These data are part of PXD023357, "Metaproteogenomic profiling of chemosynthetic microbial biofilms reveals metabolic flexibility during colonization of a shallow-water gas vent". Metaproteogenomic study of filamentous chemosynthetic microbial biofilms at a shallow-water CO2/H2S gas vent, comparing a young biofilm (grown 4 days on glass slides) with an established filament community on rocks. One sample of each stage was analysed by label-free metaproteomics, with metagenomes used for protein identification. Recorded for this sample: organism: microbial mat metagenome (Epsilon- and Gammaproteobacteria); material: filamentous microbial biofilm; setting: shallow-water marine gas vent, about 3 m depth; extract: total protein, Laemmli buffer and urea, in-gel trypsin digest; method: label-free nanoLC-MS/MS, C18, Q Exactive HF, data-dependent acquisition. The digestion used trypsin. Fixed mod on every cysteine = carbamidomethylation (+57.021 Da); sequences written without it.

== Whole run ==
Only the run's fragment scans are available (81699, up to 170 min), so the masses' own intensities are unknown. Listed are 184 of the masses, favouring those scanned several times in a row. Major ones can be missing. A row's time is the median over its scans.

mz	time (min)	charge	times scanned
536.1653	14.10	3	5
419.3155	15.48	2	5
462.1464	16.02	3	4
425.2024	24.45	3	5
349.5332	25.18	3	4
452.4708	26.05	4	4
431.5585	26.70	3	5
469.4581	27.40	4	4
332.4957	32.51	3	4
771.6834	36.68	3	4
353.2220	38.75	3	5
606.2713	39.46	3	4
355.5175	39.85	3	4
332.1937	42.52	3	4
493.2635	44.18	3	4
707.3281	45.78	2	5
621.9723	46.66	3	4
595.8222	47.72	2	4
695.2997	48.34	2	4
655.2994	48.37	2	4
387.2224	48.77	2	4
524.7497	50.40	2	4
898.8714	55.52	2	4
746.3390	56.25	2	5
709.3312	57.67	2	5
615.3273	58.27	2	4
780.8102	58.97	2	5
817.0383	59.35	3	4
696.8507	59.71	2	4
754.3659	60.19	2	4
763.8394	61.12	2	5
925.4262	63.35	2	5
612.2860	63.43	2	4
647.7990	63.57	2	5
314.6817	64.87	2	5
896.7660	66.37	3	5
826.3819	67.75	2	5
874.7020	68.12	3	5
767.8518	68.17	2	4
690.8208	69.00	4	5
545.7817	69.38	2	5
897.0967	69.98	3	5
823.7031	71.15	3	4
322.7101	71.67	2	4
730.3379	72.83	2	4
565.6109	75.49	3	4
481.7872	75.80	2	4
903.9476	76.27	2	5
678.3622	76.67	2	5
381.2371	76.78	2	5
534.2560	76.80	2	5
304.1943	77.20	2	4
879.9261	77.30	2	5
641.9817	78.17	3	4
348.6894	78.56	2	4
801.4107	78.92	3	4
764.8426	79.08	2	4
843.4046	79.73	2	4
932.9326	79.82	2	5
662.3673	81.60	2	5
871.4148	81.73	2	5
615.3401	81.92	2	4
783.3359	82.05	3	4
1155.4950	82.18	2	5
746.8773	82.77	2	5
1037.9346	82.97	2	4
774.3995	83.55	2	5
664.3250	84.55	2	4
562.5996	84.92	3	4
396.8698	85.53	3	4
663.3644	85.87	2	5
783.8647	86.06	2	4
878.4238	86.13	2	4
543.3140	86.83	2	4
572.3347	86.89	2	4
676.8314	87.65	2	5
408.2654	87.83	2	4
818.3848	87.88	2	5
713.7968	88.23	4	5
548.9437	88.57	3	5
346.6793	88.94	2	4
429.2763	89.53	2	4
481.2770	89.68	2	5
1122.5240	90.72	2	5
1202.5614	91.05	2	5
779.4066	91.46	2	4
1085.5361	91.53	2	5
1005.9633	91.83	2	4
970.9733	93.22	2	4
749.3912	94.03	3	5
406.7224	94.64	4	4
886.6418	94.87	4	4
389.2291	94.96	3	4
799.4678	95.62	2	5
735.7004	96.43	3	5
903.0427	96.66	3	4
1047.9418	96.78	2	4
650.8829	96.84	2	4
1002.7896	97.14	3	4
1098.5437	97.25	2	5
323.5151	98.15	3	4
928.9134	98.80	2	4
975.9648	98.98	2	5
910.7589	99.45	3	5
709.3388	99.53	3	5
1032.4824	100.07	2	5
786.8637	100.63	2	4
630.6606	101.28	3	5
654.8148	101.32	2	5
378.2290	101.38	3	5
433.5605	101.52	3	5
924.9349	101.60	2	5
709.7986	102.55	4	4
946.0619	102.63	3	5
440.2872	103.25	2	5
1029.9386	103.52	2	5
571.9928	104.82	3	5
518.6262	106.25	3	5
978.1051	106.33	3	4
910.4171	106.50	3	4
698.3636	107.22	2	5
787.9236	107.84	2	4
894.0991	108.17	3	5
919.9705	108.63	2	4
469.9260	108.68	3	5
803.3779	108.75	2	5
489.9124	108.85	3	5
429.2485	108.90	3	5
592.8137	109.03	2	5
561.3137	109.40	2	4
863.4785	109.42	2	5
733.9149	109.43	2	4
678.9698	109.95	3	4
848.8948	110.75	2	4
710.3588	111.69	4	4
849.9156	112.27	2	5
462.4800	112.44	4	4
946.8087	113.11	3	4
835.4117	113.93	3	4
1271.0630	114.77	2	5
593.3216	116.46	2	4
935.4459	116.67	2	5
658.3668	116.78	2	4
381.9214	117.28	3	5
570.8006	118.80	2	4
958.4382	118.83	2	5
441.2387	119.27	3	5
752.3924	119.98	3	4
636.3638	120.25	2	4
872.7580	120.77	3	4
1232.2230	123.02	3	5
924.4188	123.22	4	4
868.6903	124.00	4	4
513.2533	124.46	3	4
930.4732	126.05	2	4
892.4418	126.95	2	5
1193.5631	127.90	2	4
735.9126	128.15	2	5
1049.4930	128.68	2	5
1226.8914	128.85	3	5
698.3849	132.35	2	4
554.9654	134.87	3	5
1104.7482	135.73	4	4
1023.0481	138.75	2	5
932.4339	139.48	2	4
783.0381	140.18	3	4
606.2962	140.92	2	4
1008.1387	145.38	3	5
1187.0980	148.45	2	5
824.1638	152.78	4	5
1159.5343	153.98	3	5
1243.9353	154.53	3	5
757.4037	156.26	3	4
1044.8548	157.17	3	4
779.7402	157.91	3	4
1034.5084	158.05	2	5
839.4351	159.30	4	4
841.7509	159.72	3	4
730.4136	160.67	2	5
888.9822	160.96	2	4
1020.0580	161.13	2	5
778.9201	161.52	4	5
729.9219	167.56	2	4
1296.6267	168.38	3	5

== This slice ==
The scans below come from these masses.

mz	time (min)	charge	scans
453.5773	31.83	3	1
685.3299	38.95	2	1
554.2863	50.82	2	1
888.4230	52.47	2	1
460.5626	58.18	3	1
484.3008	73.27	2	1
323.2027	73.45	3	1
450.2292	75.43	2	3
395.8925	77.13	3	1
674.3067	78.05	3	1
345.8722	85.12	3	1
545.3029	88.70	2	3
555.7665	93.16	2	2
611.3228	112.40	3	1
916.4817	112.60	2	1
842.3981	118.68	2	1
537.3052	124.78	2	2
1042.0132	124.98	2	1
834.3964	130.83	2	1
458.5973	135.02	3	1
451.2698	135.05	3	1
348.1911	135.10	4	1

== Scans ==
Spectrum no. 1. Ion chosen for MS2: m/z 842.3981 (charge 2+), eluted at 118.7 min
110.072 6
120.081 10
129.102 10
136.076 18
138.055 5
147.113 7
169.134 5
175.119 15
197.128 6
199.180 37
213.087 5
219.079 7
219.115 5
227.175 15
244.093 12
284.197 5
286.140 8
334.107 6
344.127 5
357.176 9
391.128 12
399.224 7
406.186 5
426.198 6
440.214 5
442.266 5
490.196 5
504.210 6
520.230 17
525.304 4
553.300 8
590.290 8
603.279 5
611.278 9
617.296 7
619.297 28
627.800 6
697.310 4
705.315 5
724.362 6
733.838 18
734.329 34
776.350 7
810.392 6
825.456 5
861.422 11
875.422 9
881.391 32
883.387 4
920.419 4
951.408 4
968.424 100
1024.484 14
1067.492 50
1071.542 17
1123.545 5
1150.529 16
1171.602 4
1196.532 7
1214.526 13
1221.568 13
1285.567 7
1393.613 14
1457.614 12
Peak labels:
y1	175.119
y3	406.186
y4	520.230
y5	619.297
y6	734.329
y7	881.391
y8	968.424
y9	1067.492
y10	1214.526
y11	1285.567
y13	1457.614
b2	227.175
b3	284.197
b4	399.224
b6	617.296
y10-CH4SO	1150.529
y11-CH4SO	1221.568
y13-CH4SO	1393.613
b6-CH4SO	553.300
a2	199.180
p-CH4SO^2	810.392
int(AM(+15.99))	219.079
int(GDA)	244.093
int(LGD)	286.140
int(DAM(+15.99))	334.107
int(LGDA)	357.176
int(GDAM(+15.99))	391.128
Imm-F	120.081
Rank 1: LLGDAM(+15.99)VSFDVNCAR, 99%

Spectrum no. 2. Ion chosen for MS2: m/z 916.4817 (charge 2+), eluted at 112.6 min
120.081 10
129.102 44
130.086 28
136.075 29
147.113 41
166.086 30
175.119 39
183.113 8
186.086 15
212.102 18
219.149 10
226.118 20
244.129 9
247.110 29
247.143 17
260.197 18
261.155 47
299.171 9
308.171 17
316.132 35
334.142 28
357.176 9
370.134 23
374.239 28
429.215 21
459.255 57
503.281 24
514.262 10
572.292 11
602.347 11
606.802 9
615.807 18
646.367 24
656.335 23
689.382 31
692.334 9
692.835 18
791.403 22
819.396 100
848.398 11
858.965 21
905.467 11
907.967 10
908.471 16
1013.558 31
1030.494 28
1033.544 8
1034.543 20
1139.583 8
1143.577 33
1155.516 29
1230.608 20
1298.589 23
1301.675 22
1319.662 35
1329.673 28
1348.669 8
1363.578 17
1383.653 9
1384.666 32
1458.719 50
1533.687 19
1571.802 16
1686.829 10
Peak labels:
y1	147.113
y2	261.155
y3	374.239
y4	503.281
y5	602.347
y6	689.382
y9	1013.558
y15^2	858.965
b4	514.262
b6	656.335
b7	819.396
b9	1030.494
b10	1143.577
b10^2	572.292
b11	1230.608
b11^2	615.807
b12	1329.673
b13	1458.719
b14	1571.802
y1-H2O	129.102
y1-NH3	130.086
y2-NH3	244.129
y12-NH3	1301.675
b11-H2O^2	606.802
a7	791.403
p-NH3^2	907.967
int(PN)	212.102
int(ELN)	357.176
Imm-Y	136.075
p-NH3^2 isotope	908.471
Rank 1: DRIEAAYPNISVELNK, 99%

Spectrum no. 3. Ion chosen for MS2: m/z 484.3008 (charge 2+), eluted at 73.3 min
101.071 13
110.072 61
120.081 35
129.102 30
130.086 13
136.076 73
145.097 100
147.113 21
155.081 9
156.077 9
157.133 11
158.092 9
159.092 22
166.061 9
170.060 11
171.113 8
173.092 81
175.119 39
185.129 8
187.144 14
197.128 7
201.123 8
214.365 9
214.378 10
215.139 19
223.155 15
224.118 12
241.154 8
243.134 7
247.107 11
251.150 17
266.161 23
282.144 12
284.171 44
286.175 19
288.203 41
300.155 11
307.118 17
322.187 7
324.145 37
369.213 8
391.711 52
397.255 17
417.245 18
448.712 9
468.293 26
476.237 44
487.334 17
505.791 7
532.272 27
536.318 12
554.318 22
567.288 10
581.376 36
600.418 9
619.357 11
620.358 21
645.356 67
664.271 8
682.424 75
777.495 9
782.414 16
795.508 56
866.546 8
Peak labels:
y1	147.113
y2	284.171
y3	397.255
y4	468.293
y5	581.376
y6	682.424
y7	795.508
y8	866.546
b2	173.092
b3	286.175
y1-H2O	129.102
y1-NH3	130.086
y2-H2O	266.161
y7-H2O	777.495
b2-H2O	155.081
b4-H2O	369.213
a2	145.097
int(ALH)	322.187
Imm-H	110.072
Rank 1: TALTLALHK, 99%

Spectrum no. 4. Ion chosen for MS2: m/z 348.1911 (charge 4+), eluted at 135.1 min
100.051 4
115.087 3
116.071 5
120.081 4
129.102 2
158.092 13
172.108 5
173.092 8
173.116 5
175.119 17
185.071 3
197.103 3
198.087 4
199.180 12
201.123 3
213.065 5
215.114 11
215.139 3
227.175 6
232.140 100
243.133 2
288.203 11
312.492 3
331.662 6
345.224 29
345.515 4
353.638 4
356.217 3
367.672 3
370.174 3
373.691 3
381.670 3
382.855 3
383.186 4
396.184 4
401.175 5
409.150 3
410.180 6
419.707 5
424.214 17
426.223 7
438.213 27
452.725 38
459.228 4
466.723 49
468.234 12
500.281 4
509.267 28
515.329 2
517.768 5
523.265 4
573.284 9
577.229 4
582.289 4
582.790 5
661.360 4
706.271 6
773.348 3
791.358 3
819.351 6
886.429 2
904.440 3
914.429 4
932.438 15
Peak labels:
y1	175.119
y2	232.140
y3	345.224
y3^2	173.116
y5	515.329
y7^2	370.174
y8^2	419.707
y9^2	468.234
y10^2	517.768
y11^2	582.289
b2	227.175
b3	356.217
b9	932.438
y1-NH3	158.092
y2-NH3	215.114
y9-H2O^2	459.228
y11-H2O^2	573.284
b9-H2O	914.429
a2	199.180
a9	904.440
int(LE-CO)	215.139
int(LE)	243.133
y11^2 isotope	582.790
Rank 1: ILEVPVGEGLLGR plus a calcium ion in place of two protons (+37.947 Da), site not determined, 90%

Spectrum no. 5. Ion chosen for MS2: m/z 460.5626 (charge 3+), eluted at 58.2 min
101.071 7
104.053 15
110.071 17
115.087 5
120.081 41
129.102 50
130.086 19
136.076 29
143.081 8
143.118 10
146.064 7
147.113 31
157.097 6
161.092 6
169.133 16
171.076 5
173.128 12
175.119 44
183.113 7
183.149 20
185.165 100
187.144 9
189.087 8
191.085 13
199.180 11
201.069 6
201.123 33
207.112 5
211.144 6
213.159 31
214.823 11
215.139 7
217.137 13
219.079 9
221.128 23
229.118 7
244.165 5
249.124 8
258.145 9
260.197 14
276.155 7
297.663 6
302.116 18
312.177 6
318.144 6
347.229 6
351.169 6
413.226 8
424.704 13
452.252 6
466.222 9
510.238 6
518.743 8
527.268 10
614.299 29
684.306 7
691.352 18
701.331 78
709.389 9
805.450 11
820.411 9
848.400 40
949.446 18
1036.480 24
Peak labels:
y1	175.119
y2	312.177
y3	413.226
y4	527.268
y5	614.299
y6	701.331
y6^2	351.169
y7	848.400
y7^2	424.704
y8	949.446
y9	1036.480
y9^2	518.743
b2	213.159
y4-NH3	510.238
y6-NH3	684.306
y8-H2O^2	466.222
a2	185.165
int(ST-CO)	161.092
int(ST-H2O)	171.076
int(ST)	189.087
int(MS-CO)	191.085
int(MS-H2O)	201.069
int(MS)	219.079
int(TF-CO)	221.128
int(TF)	249.124
Imm-M	104.053
Imm-H	110.071
Imm-F	120.081
Rank 1: VIMSTFSSNTHR, 50% or VLMSTFSSNTHR, 50%
I/L variants: identical fragment masses.

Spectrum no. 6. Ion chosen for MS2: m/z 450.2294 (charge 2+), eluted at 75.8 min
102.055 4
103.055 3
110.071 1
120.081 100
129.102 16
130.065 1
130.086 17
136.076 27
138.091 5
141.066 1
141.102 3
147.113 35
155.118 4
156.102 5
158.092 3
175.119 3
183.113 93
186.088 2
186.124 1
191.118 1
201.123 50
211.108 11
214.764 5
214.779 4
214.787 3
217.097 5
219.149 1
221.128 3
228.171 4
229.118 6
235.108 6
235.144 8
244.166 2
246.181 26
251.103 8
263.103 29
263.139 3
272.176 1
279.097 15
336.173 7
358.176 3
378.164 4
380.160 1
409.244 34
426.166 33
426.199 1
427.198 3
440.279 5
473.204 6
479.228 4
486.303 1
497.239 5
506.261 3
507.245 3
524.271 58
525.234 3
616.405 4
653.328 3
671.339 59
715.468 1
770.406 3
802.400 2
Peak labels:
y1	147.113
y2	246.181
y3	409.244
y4	524.271
y5	671.339
y5^2	336.173
y6	770.406
b2	229.118
y1-H2O	129.102
y1-NH3	130.086
y2-H2O	228.171
y4-H2O	506.261
y4-NH3	507.245
y5-H2O	653.328
b2-H2O	211.108
b3-H2O	358.176
b4-H2O	473.204
a1	102.055
a2	201.123
int(FD-CO)	235.108
int(YV-CO)	235.144
int(DY-CO)	251.103
int(FD)	263.103
int(YV)	263.139
int(DY)	279.097
int(DYV)	378.164
int(FDY)	426.166
int(VFDY)	525.234
Imm-F	120.081
Imm-Y	136.076
Rank 1: EVFDYVK, 95%

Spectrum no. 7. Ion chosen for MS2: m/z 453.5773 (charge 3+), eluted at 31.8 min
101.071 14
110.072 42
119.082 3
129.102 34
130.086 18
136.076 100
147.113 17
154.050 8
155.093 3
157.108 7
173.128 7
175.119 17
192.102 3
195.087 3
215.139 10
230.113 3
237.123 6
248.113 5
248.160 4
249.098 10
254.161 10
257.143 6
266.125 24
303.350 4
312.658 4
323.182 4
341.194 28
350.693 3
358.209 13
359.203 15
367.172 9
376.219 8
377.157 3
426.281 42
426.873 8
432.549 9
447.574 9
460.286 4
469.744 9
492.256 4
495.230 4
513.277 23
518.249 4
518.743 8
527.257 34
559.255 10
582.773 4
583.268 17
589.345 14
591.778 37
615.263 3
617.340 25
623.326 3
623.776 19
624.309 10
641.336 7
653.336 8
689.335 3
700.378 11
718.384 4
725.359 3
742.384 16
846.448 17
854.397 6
Peak labels:
y1	147.113
y2	248.160
y3	376.219
y4	513.277
y4^2	257.143
y5	641.336
y6	742.384
b2	254.161
b3	341.194
b5	617.340
b6	718.384
b7	846.448
b8^2	492.256
y1-H2O	129.102
y1-NH3	130.086
y3-H2O	358.209
y5-H2O	623.326
y5-NH3	624.309
y5-NH3^2	312.658
y6-NH3	725.359
b3-H2O	323.182
b6-H2O	700.378
b6-H2O^2	350.693
a5	589.345
p-H2O^3	447.574
int(TQ)	230.113
int(QH)	266.125
int(TQH)	367.172
int(TQHQ)	495.230
Imm-Q	101.071
Imm-H	110.072
Imm-Y	136.076
Rank 1: RPSLYTQHQTK, 99%

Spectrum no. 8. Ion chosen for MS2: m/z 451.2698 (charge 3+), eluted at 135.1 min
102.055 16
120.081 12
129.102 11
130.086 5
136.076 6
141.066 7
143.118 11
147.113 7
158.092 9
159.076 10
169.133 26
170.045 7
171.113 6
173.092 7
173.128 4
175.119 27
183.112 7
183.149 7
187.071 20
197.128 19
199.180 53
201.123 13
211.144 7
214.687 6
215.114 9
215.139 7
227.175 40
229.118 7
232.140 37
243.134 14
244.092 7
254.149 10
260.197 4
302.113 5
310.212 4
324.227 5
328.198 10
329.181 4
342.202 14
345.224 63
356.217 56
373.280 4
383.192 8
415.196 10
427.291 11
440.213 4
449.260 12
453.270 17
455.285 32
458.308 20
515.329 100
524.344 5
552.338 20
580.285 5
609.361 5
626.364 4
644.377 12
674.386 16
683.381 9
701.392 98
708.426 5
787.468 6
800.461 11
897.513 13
Relative to scan 4, the neutral mass is about 37.95 Da lighter. Shared peaks include scan 4's b2, b3, y1, y2, y3 and y5. Shifted by that mass, divided by the ion's charge: that scan's y9^2 to 449.260.
Peak labels:
y1	175.119
y2	232.140
y3	345.224
y4	458.308
y5	515.329
y6	644.377
y7	701.392
y8	800.461
y9	897.513
y9^2	449.260
b2	227.175
b3	356.217
b4	455.285
b5	552.338
b7	708.426
y1-NH3	158.092
y2-NH3	215.114
y3-NH3	328.198
y6-H2O	626.364
y7-H2O	683.381
a2	199.180
a4	427.291
a5	524.344
int(GL-CO)	143.118
int(GE-CO)	159.076
int(VP-CO)	169.133
int(GL)	171.113
int(GE)	187.071
int(VP)	197.128
int(EV-CO)	201.123
int(LE-CO)	215.139
int(EV)	229.118
int(LE)	243.134
int(GEG)	244.092
int(PVG)	254.149
int(LEV)	342.202
int(PVGE)	383.192
int(PVGEG)	440.213
Imm-E	102.055
Rank 1: ILEVPVGEGLLGR, 99%

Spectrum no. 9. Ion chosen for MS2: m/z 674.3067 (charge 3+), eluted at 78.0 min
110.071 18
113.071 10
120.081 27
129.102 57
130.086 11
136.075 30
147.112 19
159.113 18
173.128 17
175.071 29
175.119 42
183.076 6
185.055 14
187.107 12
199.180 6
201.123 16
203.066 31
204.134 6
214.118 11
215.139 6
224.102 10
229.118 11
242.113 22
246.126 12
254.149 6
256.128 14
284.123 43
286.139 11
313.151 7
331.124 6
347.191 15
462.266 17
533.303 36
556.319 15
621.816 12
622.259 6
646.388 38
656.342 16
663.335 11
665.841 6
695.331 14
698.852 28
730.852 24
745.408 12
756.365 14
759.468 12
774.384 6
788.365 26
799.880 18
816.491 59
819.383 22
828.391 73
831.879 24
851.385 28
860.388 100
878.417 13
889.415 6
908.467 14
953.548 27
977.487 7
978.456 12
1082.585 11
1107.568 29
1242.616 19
Peak labels:
y1	175.119
y4	462.266
y5	533.303
y6	646.388
y7	759.468
y8	816.491
y9	953.548
y10	1082.585
y11	1242.616
y11^2	621.816
y12^2	695.331
y13^2	730.852
y14^2	788.365
y15^2	831.879
y16^2	860.388
b2	203.066
y12-CH4SO^2	663.335
y13-CH4SO^2	698.852
y14-CH4SO^2	756.365
y15-CH4SO^2	799.880
y16-CH4SO^2	828.391
y16-H2O^2	851.385
b2-H2O	185.055
b3-H2O	284.123
a2	175.071
int(SV-CO)	159.113
int(SI-CO)	173.128
int(SV)	187.107
int(SI)	201.123
int(GSDA)	331.124
Imm-H	110.071
Rank 1: DSVGSDAM(+15.99)CEHGIIASSIR, 99%

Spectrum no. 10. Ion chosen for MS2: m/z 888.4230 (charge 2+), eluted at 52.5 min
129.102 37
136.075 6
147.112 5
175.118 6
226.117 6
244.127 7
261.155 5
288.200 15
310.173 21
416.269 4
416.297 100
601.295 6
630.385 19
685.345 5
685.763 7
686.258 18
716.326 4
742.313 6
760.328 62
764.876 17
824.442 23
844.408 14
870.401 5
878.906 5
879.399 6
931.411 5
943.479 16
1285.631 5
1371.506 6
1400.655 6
Peak labels:
y1	147.112
y2	310.173
y4	601.295
y5	716.326
y6	844.408
y7	943.479
y10	1285.631
y11	1400.655
y12^2	764.876
b8	931.411
y1-H2O	129.102
p-H2O^2	878.906
p-NH3^2	879.399
Imm-Y	136.075
Rank 1: MDKDNDIVKDQYYK picked at isotope +1, 99%

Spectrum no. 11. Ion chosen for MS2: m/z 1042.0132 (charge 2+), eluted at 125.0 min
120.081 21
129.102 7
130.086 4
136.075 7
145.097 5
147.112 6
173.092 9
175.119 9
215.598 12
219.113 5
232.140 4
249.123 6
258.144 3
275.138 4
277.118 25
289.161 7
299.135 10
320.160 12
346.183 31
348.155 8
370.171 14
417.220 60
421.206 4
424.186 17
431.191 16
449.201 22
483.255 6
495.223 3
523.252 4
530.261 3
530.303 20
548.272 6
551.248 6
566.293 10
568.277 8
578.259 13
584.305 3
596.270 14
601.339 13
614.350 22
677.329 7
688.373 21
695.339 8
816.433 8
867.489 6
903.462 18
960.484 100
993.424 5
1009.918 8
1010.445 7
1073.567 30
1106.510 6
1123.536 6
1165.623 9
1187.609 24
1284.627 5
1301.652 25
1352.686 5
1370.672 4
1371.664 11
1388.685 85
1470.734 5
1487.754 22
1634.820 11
Peak labels:
y1	175.119
y2	232.140
y3	289.161
y4	346.183
y5	417.220
y6	530.303
y7	601.339
y8	688.373
y9	816.433
y10	903.462
y11	960.484
y12	1073.567
y13	1187.609
y14	1301.652
y15	1388.685
y16	1487.754
y17	1634.820
b2	173.092
b3	320.160
b4	449.201
b5	596.270
b6	695.339
b10	1123.536
y14-NH3	1284.627
y15-H2O	1370.672
y15-NH3	1371.664
y16-NH3	1470.734
b4-H2O	431.191
b5-H2O	578.259
b6-H2O	677.329
b9-NH3	993.424
b10-NH3	1106.510
a2	145.097
a4	421.206
a5	568.277
int(AF)	219.113
int(FE-CO)	249.123
int(IGS)	258.144
int(FE)	277.118
int(AFE)	348.155
int(FEF)	424.186
int(AFEF)	495.223
int(FEFV)	523.252
Imm-F	120.081
Rank 1: TAFEFVSNNIGSQSAIAGGGR, 99%

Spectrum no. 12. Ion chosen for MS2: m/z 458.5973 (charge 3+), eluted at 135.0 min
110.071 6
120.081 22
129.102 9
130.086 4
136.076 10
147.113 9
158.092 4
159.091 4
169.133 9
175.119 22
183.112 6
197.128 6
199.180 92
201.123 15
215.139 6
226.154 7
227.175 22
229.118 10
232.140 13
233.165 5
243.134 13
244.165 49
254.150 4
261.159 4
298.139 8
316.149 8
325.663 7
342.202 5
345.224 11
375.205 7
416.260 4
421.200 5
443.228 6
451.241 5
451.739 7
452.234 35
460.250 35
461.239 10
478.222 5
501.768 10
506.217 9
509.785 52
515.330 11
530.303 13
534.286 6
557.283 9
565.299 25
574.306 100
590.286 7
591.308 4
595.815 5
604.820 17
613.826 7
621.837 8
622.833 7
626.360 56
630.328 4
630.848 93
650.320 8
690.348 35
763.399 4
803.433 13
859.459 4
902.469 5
Compared with scan 8, this peptide measures about 21.98 Da heavier. Shared peaks include scan 8's b2, y1, y2, y3 and y5. Moved by the same mass, divided by the ion's charge: scan 8's y9^2 to 460.250.
Peak labels:
y1	175.119
y2	232.140
y3	345.224
y5	515.330
y9^2	460.250
y10^2	509.785
y11^2	574.306
y12^2	630.848
b2	227.175
b8	859.459
y1-NH3	158.092
y9-NH3	902.469
y9-NH3^2	451.739
y11-H2O^2	565.299
y12-H2O^2	621.837
a2	199.180
int(VP-CO)	169.133
int(VP)	197.128
int(EV-CO)	201.123
int(LE-CO)	215.139
int(EV)	229.118
int(LE)	243.134
int(PVG)	254.150
int(LEV)	342.202
Rank 1: ILEVPVGEGLLGR plus a sodium ion in place of a proton (+21.982 Da), site not determined, 90%

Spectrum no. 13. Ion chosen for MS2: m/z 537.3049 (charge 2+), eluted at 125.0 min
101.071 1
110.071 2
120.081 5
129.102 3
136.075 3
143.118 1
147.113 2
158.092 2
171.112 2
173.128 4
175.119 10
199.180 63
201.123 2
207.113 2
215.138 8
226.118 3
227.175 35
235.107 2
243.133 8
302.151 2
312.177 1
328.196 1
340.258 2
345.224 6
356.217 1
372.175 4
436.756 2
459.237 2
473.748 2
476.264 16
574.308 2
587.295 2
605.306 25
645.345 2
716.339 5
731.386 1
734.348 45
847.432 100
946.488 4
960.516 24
Peak labels:
y1	175.119
y3	345.224
y4	476.264
y5	605.306
y6	734.348
y7	847.432
y8	960.516
b2	227.175
b3	340.258
y1-NH3	158.092
y3-NH3	328.196
y4-NH3	459.237
y5-H2O	587.295
y6-H2O	716.339
a2	199.180
int(GL-CO)	143.118
int(GL)	171.112
int(LE-CO)	215.138
int(LE)	243.133
int(MGL)	302.151
int(LLE)	356.217
int(LEE)	372.175
Rank 1: ILLEEMGLR, 99%

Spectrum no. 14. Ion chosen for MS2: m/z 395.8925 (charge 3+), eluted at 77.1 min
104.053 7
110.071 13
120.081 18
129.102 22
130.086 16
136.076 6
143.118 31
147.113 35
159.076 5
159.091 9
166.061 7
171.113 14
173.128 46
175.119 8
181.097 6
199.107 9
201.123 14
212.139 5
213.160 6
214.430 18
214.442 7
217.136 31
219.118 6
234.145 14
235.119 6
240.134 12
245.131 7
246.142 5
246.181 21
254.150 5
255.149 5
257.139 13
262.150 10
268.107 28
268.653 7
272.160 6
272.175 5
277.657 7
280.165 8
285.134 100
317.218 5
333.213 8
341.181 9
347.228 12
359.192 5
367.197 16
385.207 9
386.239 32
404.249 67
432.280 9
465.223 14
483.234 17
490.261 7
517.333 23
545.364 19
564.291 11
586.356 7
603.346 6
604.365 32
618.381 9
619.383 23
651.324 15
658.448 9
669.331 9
Peak labels:
y1	147.113
y2	246.181
y3	347.228
y4	404.249
y5	517.333
y6	604.365
b2	285.134
b4	483.234
b6	669.331
y1-H2O	129.102
y1-NH3	130.086
y4-H2O	386.239
y6-H2O	586.356
b4-H2O	465.223
b5-H2O	564.291
b6-H2O	651.324
a2	257.139
int(LG-CO)	143.118
int(GT)	159.076
int(LG)	171.113
int(TV-CO)	173.128
int(PT-H2O)	181.097
int(PT)	199.107
int(TV)	201.123
int(HP)	235.119
int(LGT-H2O)	254.150
int(LGT)	272.160
int(SLGT)	359.192
int(PTVS)	385.207
Imm-H	110.071
Imm-F	120.081
Rank 1: FHPTVSLGTVK, 99%

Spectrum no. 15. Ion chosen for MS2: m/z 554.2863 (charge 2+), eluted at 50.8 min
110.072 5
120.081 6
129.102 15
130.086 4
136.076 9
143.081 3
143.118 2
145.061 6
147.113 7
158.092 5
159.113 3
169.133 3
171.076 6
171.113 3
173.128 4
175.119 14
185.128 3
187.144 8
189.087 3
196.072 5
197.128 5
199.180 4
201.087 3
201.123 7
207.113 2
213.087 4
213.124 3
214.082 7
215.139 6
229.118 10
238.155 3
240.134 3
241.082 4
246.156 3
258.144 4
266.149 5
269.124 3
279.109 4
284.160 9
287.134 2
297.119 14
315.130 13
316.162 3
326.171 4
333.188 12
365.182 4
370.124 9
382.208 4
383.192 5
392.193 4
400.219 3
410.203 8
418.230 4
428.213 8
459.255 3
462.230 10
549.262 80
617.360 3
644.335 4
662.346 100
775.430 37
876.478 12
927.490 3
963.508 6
Peak labels:
y1	175.119
y2	246.156
y3	333.188
y4	462.230
y5	549.262
y6	662.346
y7	775.430
y8	876.478
y9	963.508
b2	145.061
y1-NH3	158.092
y3-NH3	316.162
y6-H2O	644.335
b3-H2O	214.082
b4-H2O	315.130
b5-H2O	428.213
int(ST-H2O)	171.076
int(IS-CO)	173.128
int(TL-CO)	187.144
int(ST)	189.087
int(TL-H2O)	197.128
int(IS)	201.123
int(TL)	215.139
Rank 1: GSSTLISESAR, 99%

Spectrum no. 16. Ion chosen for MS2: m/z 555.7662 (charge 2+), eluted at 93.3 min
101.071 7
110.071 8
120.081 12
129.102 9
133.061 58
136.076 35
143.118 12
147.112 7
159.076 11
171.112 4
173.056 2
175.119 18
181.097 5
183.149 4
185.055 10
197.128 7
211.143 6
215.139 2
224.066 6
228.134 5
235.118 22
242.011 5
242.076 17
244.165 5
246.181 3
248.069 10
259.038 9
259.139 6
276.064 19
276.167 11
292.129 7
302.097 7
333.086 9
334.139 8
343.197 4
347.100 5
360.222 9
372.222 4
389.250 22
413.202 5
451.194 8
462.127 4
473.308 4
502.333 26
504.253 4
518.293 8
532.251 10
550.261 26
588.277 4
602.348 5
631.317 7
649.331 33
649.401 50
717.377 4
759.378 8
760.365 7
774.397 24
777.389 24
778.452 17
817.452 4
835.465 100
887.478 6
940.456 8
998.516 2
Peak labels:
y1	175.119
y2	276.167
y3	389.250
y4	502.333
y5	649.401
y7	835.465
b2	276.064
b3	333.086
b4	462.127
y2-NH3	259.139
y3-NH3	372.222
y7-H2O	817.452
a2	248.069
int(GEF)	334.139
int(CGE)	347.100
Imm-F	120.081
Rank 1: DCGEFILTR, 99%

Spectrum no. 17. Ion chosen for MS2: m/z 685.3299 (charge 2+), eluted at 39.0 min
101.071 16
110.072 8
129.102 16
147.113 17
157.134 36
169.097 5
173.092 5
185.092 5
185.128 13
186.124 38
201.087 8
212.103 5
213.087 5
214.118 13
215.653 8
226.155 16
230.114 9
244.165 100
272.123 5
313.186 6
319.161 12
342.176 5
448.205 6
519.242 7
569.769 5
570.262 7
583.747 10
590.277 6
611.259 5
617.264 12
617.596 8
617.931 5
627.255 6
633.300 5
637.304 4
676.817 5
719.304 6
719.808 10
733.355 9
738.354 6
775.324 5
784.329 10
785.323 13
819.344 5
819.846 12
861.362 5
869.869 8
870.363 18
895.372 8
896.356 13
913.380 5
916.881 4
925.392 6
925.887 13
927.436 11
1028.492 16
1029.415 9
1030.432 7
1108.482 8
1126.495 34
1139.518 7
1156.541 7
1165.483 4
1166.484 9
Peak labels:
y1	147.113
y2	244.165
y6	733.355
y8	927.436
y9	1028.492
y10	1156.541
b2	214.118
b3	342.176
b6	637.304
b7	738.354
b10	1126.495
y1-H2O	129.102
y2-H2O	226.155
y10-NH3	1139.518
y10-H2O^2	569.769
y10-NH3^2	570.262
b10-H2O	1108.482
a2	186.124
p-NH3^2	676.817
int(DP-CO)	185.092
int(QT-H2O)	212.103
int(DP)	213.087
int(QT)	230.114
Imm-Q	101.071
Imm-H	110.072
Rank 1: NVQTGHTLCDPK, 99%

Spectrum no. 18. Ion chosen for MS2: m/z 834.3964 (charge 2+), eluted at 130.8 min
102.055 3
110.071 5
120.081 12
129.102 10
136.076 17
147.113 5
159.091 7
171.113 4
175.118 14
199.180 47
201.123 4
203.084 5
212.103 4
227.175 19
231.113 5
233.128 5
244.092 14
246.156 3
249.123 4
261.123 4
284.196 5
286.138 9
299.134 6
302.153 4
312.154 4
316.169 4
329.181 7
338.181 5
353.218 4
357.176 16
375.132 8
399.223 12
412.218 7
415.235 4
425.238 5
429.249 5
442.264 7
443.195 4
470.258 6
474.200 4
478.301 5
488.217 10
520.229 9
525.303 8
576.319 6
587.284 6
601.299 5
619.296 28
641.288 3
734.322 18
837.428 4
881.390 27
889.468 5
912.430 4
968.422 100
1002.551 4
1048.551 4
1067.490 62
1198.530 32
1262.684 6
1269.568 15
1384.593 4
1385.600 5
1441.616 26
Compared with scan 1, the neutral mass is about 16.00 Da lighter. Shared peaks include that scan's b4, y1, y4, y5, y6, y7, y8 and y9. Moved by the same mass: scan 1's b6 to 601.299, y10 to 1198.530, y11 to 1269.568, y13 to 1441.616.
Peak labels:
y1	175.118
y2	246.156
y4	520.229
y5	619.296
y6	734.322
y7	881.390
y8	968.422
y9	1067.490
y10	1198.530
y11	1269.568
y12	1384.593
y13	1441.616
b2	227.175
b3	284.196
b4	399.223
b5	470.258
b6	601.299
a2	199.180
a5	442.264
int(LG)	171.113
int(AM)	203.084
int(GDA)	244.092
int(LGD)	286.138
int(AMV)	302.153
int(LGDA)	357.176
int(GDAM)	375.132
Imm-F	120.081
y12 isotope	1385.600
Rank 1: LLGDAMVSFDVNCAR, 99%

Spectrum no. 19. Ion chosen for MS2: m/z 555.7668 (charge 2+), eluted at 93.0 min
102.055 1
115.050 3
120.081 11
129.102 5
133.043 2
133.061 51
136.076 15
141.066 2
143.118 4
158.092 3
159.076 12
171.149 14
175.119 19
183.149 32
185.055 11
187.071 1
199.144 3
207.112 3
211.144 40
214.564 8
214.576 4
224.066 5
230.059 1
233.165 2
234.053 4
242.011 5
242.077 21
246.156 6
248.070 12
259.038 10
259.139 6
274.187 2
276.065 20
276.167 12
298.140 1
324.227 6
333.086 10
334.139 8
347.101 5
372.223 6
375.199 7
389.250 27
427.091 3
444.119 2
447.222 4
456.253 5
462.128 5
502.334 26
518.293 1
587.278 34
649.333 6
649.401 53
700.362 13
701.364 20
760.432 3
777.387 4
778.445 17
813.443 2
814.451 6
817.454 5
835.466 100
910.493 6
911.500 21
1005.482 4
The same precursor as scan 16 and at about the same time. Shared peaks include scan 16's b3, b4, y1, y2, y3, y4, y5 and y7.
Peak labels:
y1	175.119
y2	276.167
y3	389.250
y4	502.334
y5	649.401
y6	778.445
y7	835.466
b2	276.065
b3	333.086
b4	462.128
y1-NH3	158.092
y2-NH3	259.139
y3-NH3	372.223
y6-H2O	760.432
y7-H2O	817.454
b4-H2O	444.119
a2	248.070
int(GE-CO)	159.076
int(GE)	187.071
int(GEF)	334.139
int(CGE)	347.101
int(GEFI)	447.222
Imm-E	102.055
Imm-F	120.081
Imm-C(cam)	133.043
Rank 1: DCGEFILTR, 99%

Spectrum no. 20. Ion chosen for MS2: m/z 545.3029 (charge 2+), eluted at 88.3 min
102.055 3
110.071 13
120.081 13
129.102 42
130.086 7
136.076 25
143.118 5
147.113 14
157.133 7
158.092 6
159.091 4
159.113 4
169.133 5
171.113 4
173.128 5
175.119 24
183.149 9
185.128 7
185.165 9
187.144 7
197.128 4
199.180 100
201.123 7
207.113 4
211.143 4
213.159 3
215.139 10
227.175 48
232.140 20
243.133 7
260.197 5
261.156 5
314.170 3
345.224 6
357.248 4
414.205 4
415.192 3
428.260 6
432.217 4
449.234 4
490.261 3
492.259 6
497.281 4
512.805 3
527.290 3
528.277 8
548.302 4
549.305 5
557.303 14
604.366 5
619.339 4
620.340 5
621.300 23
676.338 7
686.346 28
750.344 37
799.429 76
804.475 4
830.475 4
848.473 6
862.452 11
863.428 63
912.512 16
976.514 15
Relative to scan 13, the neutral mass is about 16.00 Da heavier. Recurring here: scan 13's b2, y1 and y3. Shifted by that mass: scan 13's y4 to 492.259, y5 to 621.300, y6 to 750.344, y7 to 863.428, y8 to 976.514.
Peak labels:
y1	175.119
y3	345.224
y4	492.259
y5	621.300
y6	750.344
y7	863.428
y7^2	432.217
y8	976.514
b2	227.175
y1-NH3	158.092
y4-CH4SO	428.260
y5-CH4SO	557.303
y6-CH4SO	686.346
y7-CH4SO	799.429
y8-CH4SO	912.512
a2	199.180
int(GL-CO)	143.118
int(GL)	171.113
int(LE-CO)	215.139
int(LE)	243.133
Imm-E	102.055
Rank 1: ILLEEM(+15.99)GLR, 99%

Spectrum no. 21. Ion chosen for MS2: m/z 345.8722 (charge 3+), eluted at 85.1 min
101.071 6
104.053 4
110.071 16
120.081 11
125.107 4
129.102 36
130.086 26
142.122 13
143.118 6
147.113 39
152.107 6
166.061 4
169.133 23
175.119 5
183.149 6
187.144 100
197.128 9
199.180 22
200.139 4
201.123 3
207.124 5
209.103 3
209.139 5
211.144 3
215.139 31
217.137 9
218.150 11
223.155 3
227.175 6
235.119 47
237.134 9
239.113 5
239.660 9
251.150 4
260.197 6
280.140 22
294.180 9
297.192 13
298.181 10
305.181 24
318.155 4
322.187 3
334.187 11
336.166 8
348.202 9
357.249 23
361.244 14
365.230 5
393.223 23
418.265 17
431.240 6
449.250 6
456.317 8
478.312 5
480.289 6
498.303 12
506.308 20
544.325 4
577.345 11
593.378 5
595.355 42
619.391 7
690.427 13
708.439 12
Peak labels: none made
Rank 1: not identified

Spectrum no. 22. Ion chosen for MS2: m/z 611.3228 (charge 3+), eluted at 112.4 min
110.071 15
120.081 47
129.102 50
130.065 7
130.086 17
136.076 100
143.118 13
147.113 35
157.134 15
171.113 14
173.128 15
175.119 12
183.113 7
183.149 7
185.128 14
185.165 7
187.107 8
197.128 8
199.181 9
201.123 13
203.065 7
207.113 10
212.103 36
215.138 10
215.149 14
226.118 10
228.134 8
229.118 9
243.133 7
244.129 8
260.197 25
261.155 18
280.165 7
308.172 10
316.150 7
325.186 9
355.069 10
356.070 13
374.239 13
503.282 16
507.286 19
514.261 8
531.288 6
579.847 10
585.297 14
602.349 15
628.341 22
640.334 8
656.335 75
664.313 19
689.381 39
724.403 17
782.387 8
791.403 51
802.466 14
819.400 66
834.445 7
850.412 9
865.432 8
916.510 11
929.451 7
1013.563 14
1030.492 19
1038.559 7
Same neutral mass as scan 2, in a different charge state and at about the same time. The peaks in common include that scan's b9, y1, y2, y3, y4, y5, y6 and y9.
Peak labels:
y1	147.113
y2	261.155
y3	374.239
y4	503.282
y5	602.349
y6	689.381
y7	802.466
y8	916.510
y9	1013.563
y9^2	507.286
b4	514.261
b5	585.297
b6	656.335
b7	819.400
b9	1030.492
y1-H2O	129.102
y1-NH3	130.086
y2-NH3	244.129
a6	628.341
a7	791.403
int(IS-CO)	173.128
int(IS-H2O)	183.113
int(SV)	187.107
int(IS)	201.123
int(PN)	212.103
int(IE-CO)	215.138
int(NI)	228.134
int(VE)	229.118
int(IE)	243.133
int(SVE)	316.150
int(PNI)	325.186
int(PNISVE)	640.334
Imm-Y	136.076
Rank 1: DRIEAAYPNISVELNK, 99%

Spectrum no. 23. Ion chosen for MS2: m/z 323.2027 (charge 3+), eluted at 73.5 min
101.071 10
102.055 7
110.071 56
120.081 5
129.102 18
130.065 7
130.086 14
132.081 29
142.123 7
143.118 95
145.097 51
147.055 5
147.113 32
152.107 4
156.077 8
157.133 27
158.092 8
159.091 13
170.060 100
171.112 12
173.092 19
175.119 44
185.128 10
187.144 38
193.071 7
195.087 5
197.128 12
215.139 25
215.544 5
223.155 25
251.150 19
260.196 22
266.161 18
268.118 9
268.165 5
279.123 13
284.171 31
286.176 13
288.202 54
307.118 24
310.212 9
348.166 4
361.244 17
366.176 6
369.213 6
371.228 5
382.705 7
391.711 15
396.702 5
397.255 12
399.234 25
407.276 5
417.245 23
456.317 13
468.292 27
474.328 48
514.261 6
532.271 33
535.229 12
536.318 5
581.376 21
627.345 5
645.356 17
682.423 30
Same neutral mass as scan 3, in a different charge state and at about the same time. Recurring here: scan 3's b2, b3, y1, y2, y3, y4, y5 and y6.
Peak labels:
y1	147.113
y2	284.171
y3	397.255
y4	468.292
y5	581.376
y6	682.423
b2	173.092
b3	286.176
y1-H2O	129.102
y1-NH3	130.086
y2-H2O	266.161
b3-H2O	268.165
b4-H2O	369.213
a2	145.097
Imm-H	110.071
Rank 1: TALTLALHK, 99%

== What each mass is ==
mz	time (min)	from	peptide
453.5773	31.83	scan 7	RPSLYTQHQTK
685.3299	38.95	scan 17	NVQTGHTLCDPK
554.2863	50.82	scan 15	GSSTLISESAR
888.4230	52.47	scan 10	MDKDNDIVKDQYYK picked at isotope +1
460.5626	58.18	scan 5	VIMSTFSSNTHR (I or L uncertain)
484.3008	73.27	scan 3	TALTLALHK
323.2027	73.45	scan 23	TALTLALHK
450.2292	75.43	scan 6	EVFDYVK
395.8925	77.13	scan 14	FHPTVSLGTVK
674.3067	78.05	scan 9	DSVGSDAM(+15.99)CEHGIIASSIR
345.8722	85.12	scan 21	unassigned
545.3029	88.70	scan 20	ILLEEM(+15.99)GLR
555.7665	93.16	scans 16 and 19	DCGEFILTR
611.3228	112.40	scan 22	DRIEAAYPNISVELNK
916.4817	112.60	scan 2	DRIEAAYPNISVELNK
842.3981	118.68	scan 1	LLGDAM(+15.99)VSFDVNCAR
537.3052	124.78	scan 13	ILLEEMGLR
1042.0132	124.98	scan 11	TAFEFVSNNIGSQSAIAGGGR
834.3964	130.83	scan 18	LLGDAMVSFDVNCAR
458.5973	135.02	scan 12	ILEVPVGEGLLGR + a sodium ion in place of a proton (+21.982 Da) (site open)
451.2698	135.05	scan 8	ILEVPVGEGLLGR
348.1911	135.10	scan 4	ILEVPVGEGLLGR + a calcium ion in place of two protons (+37.947 Da) (site open)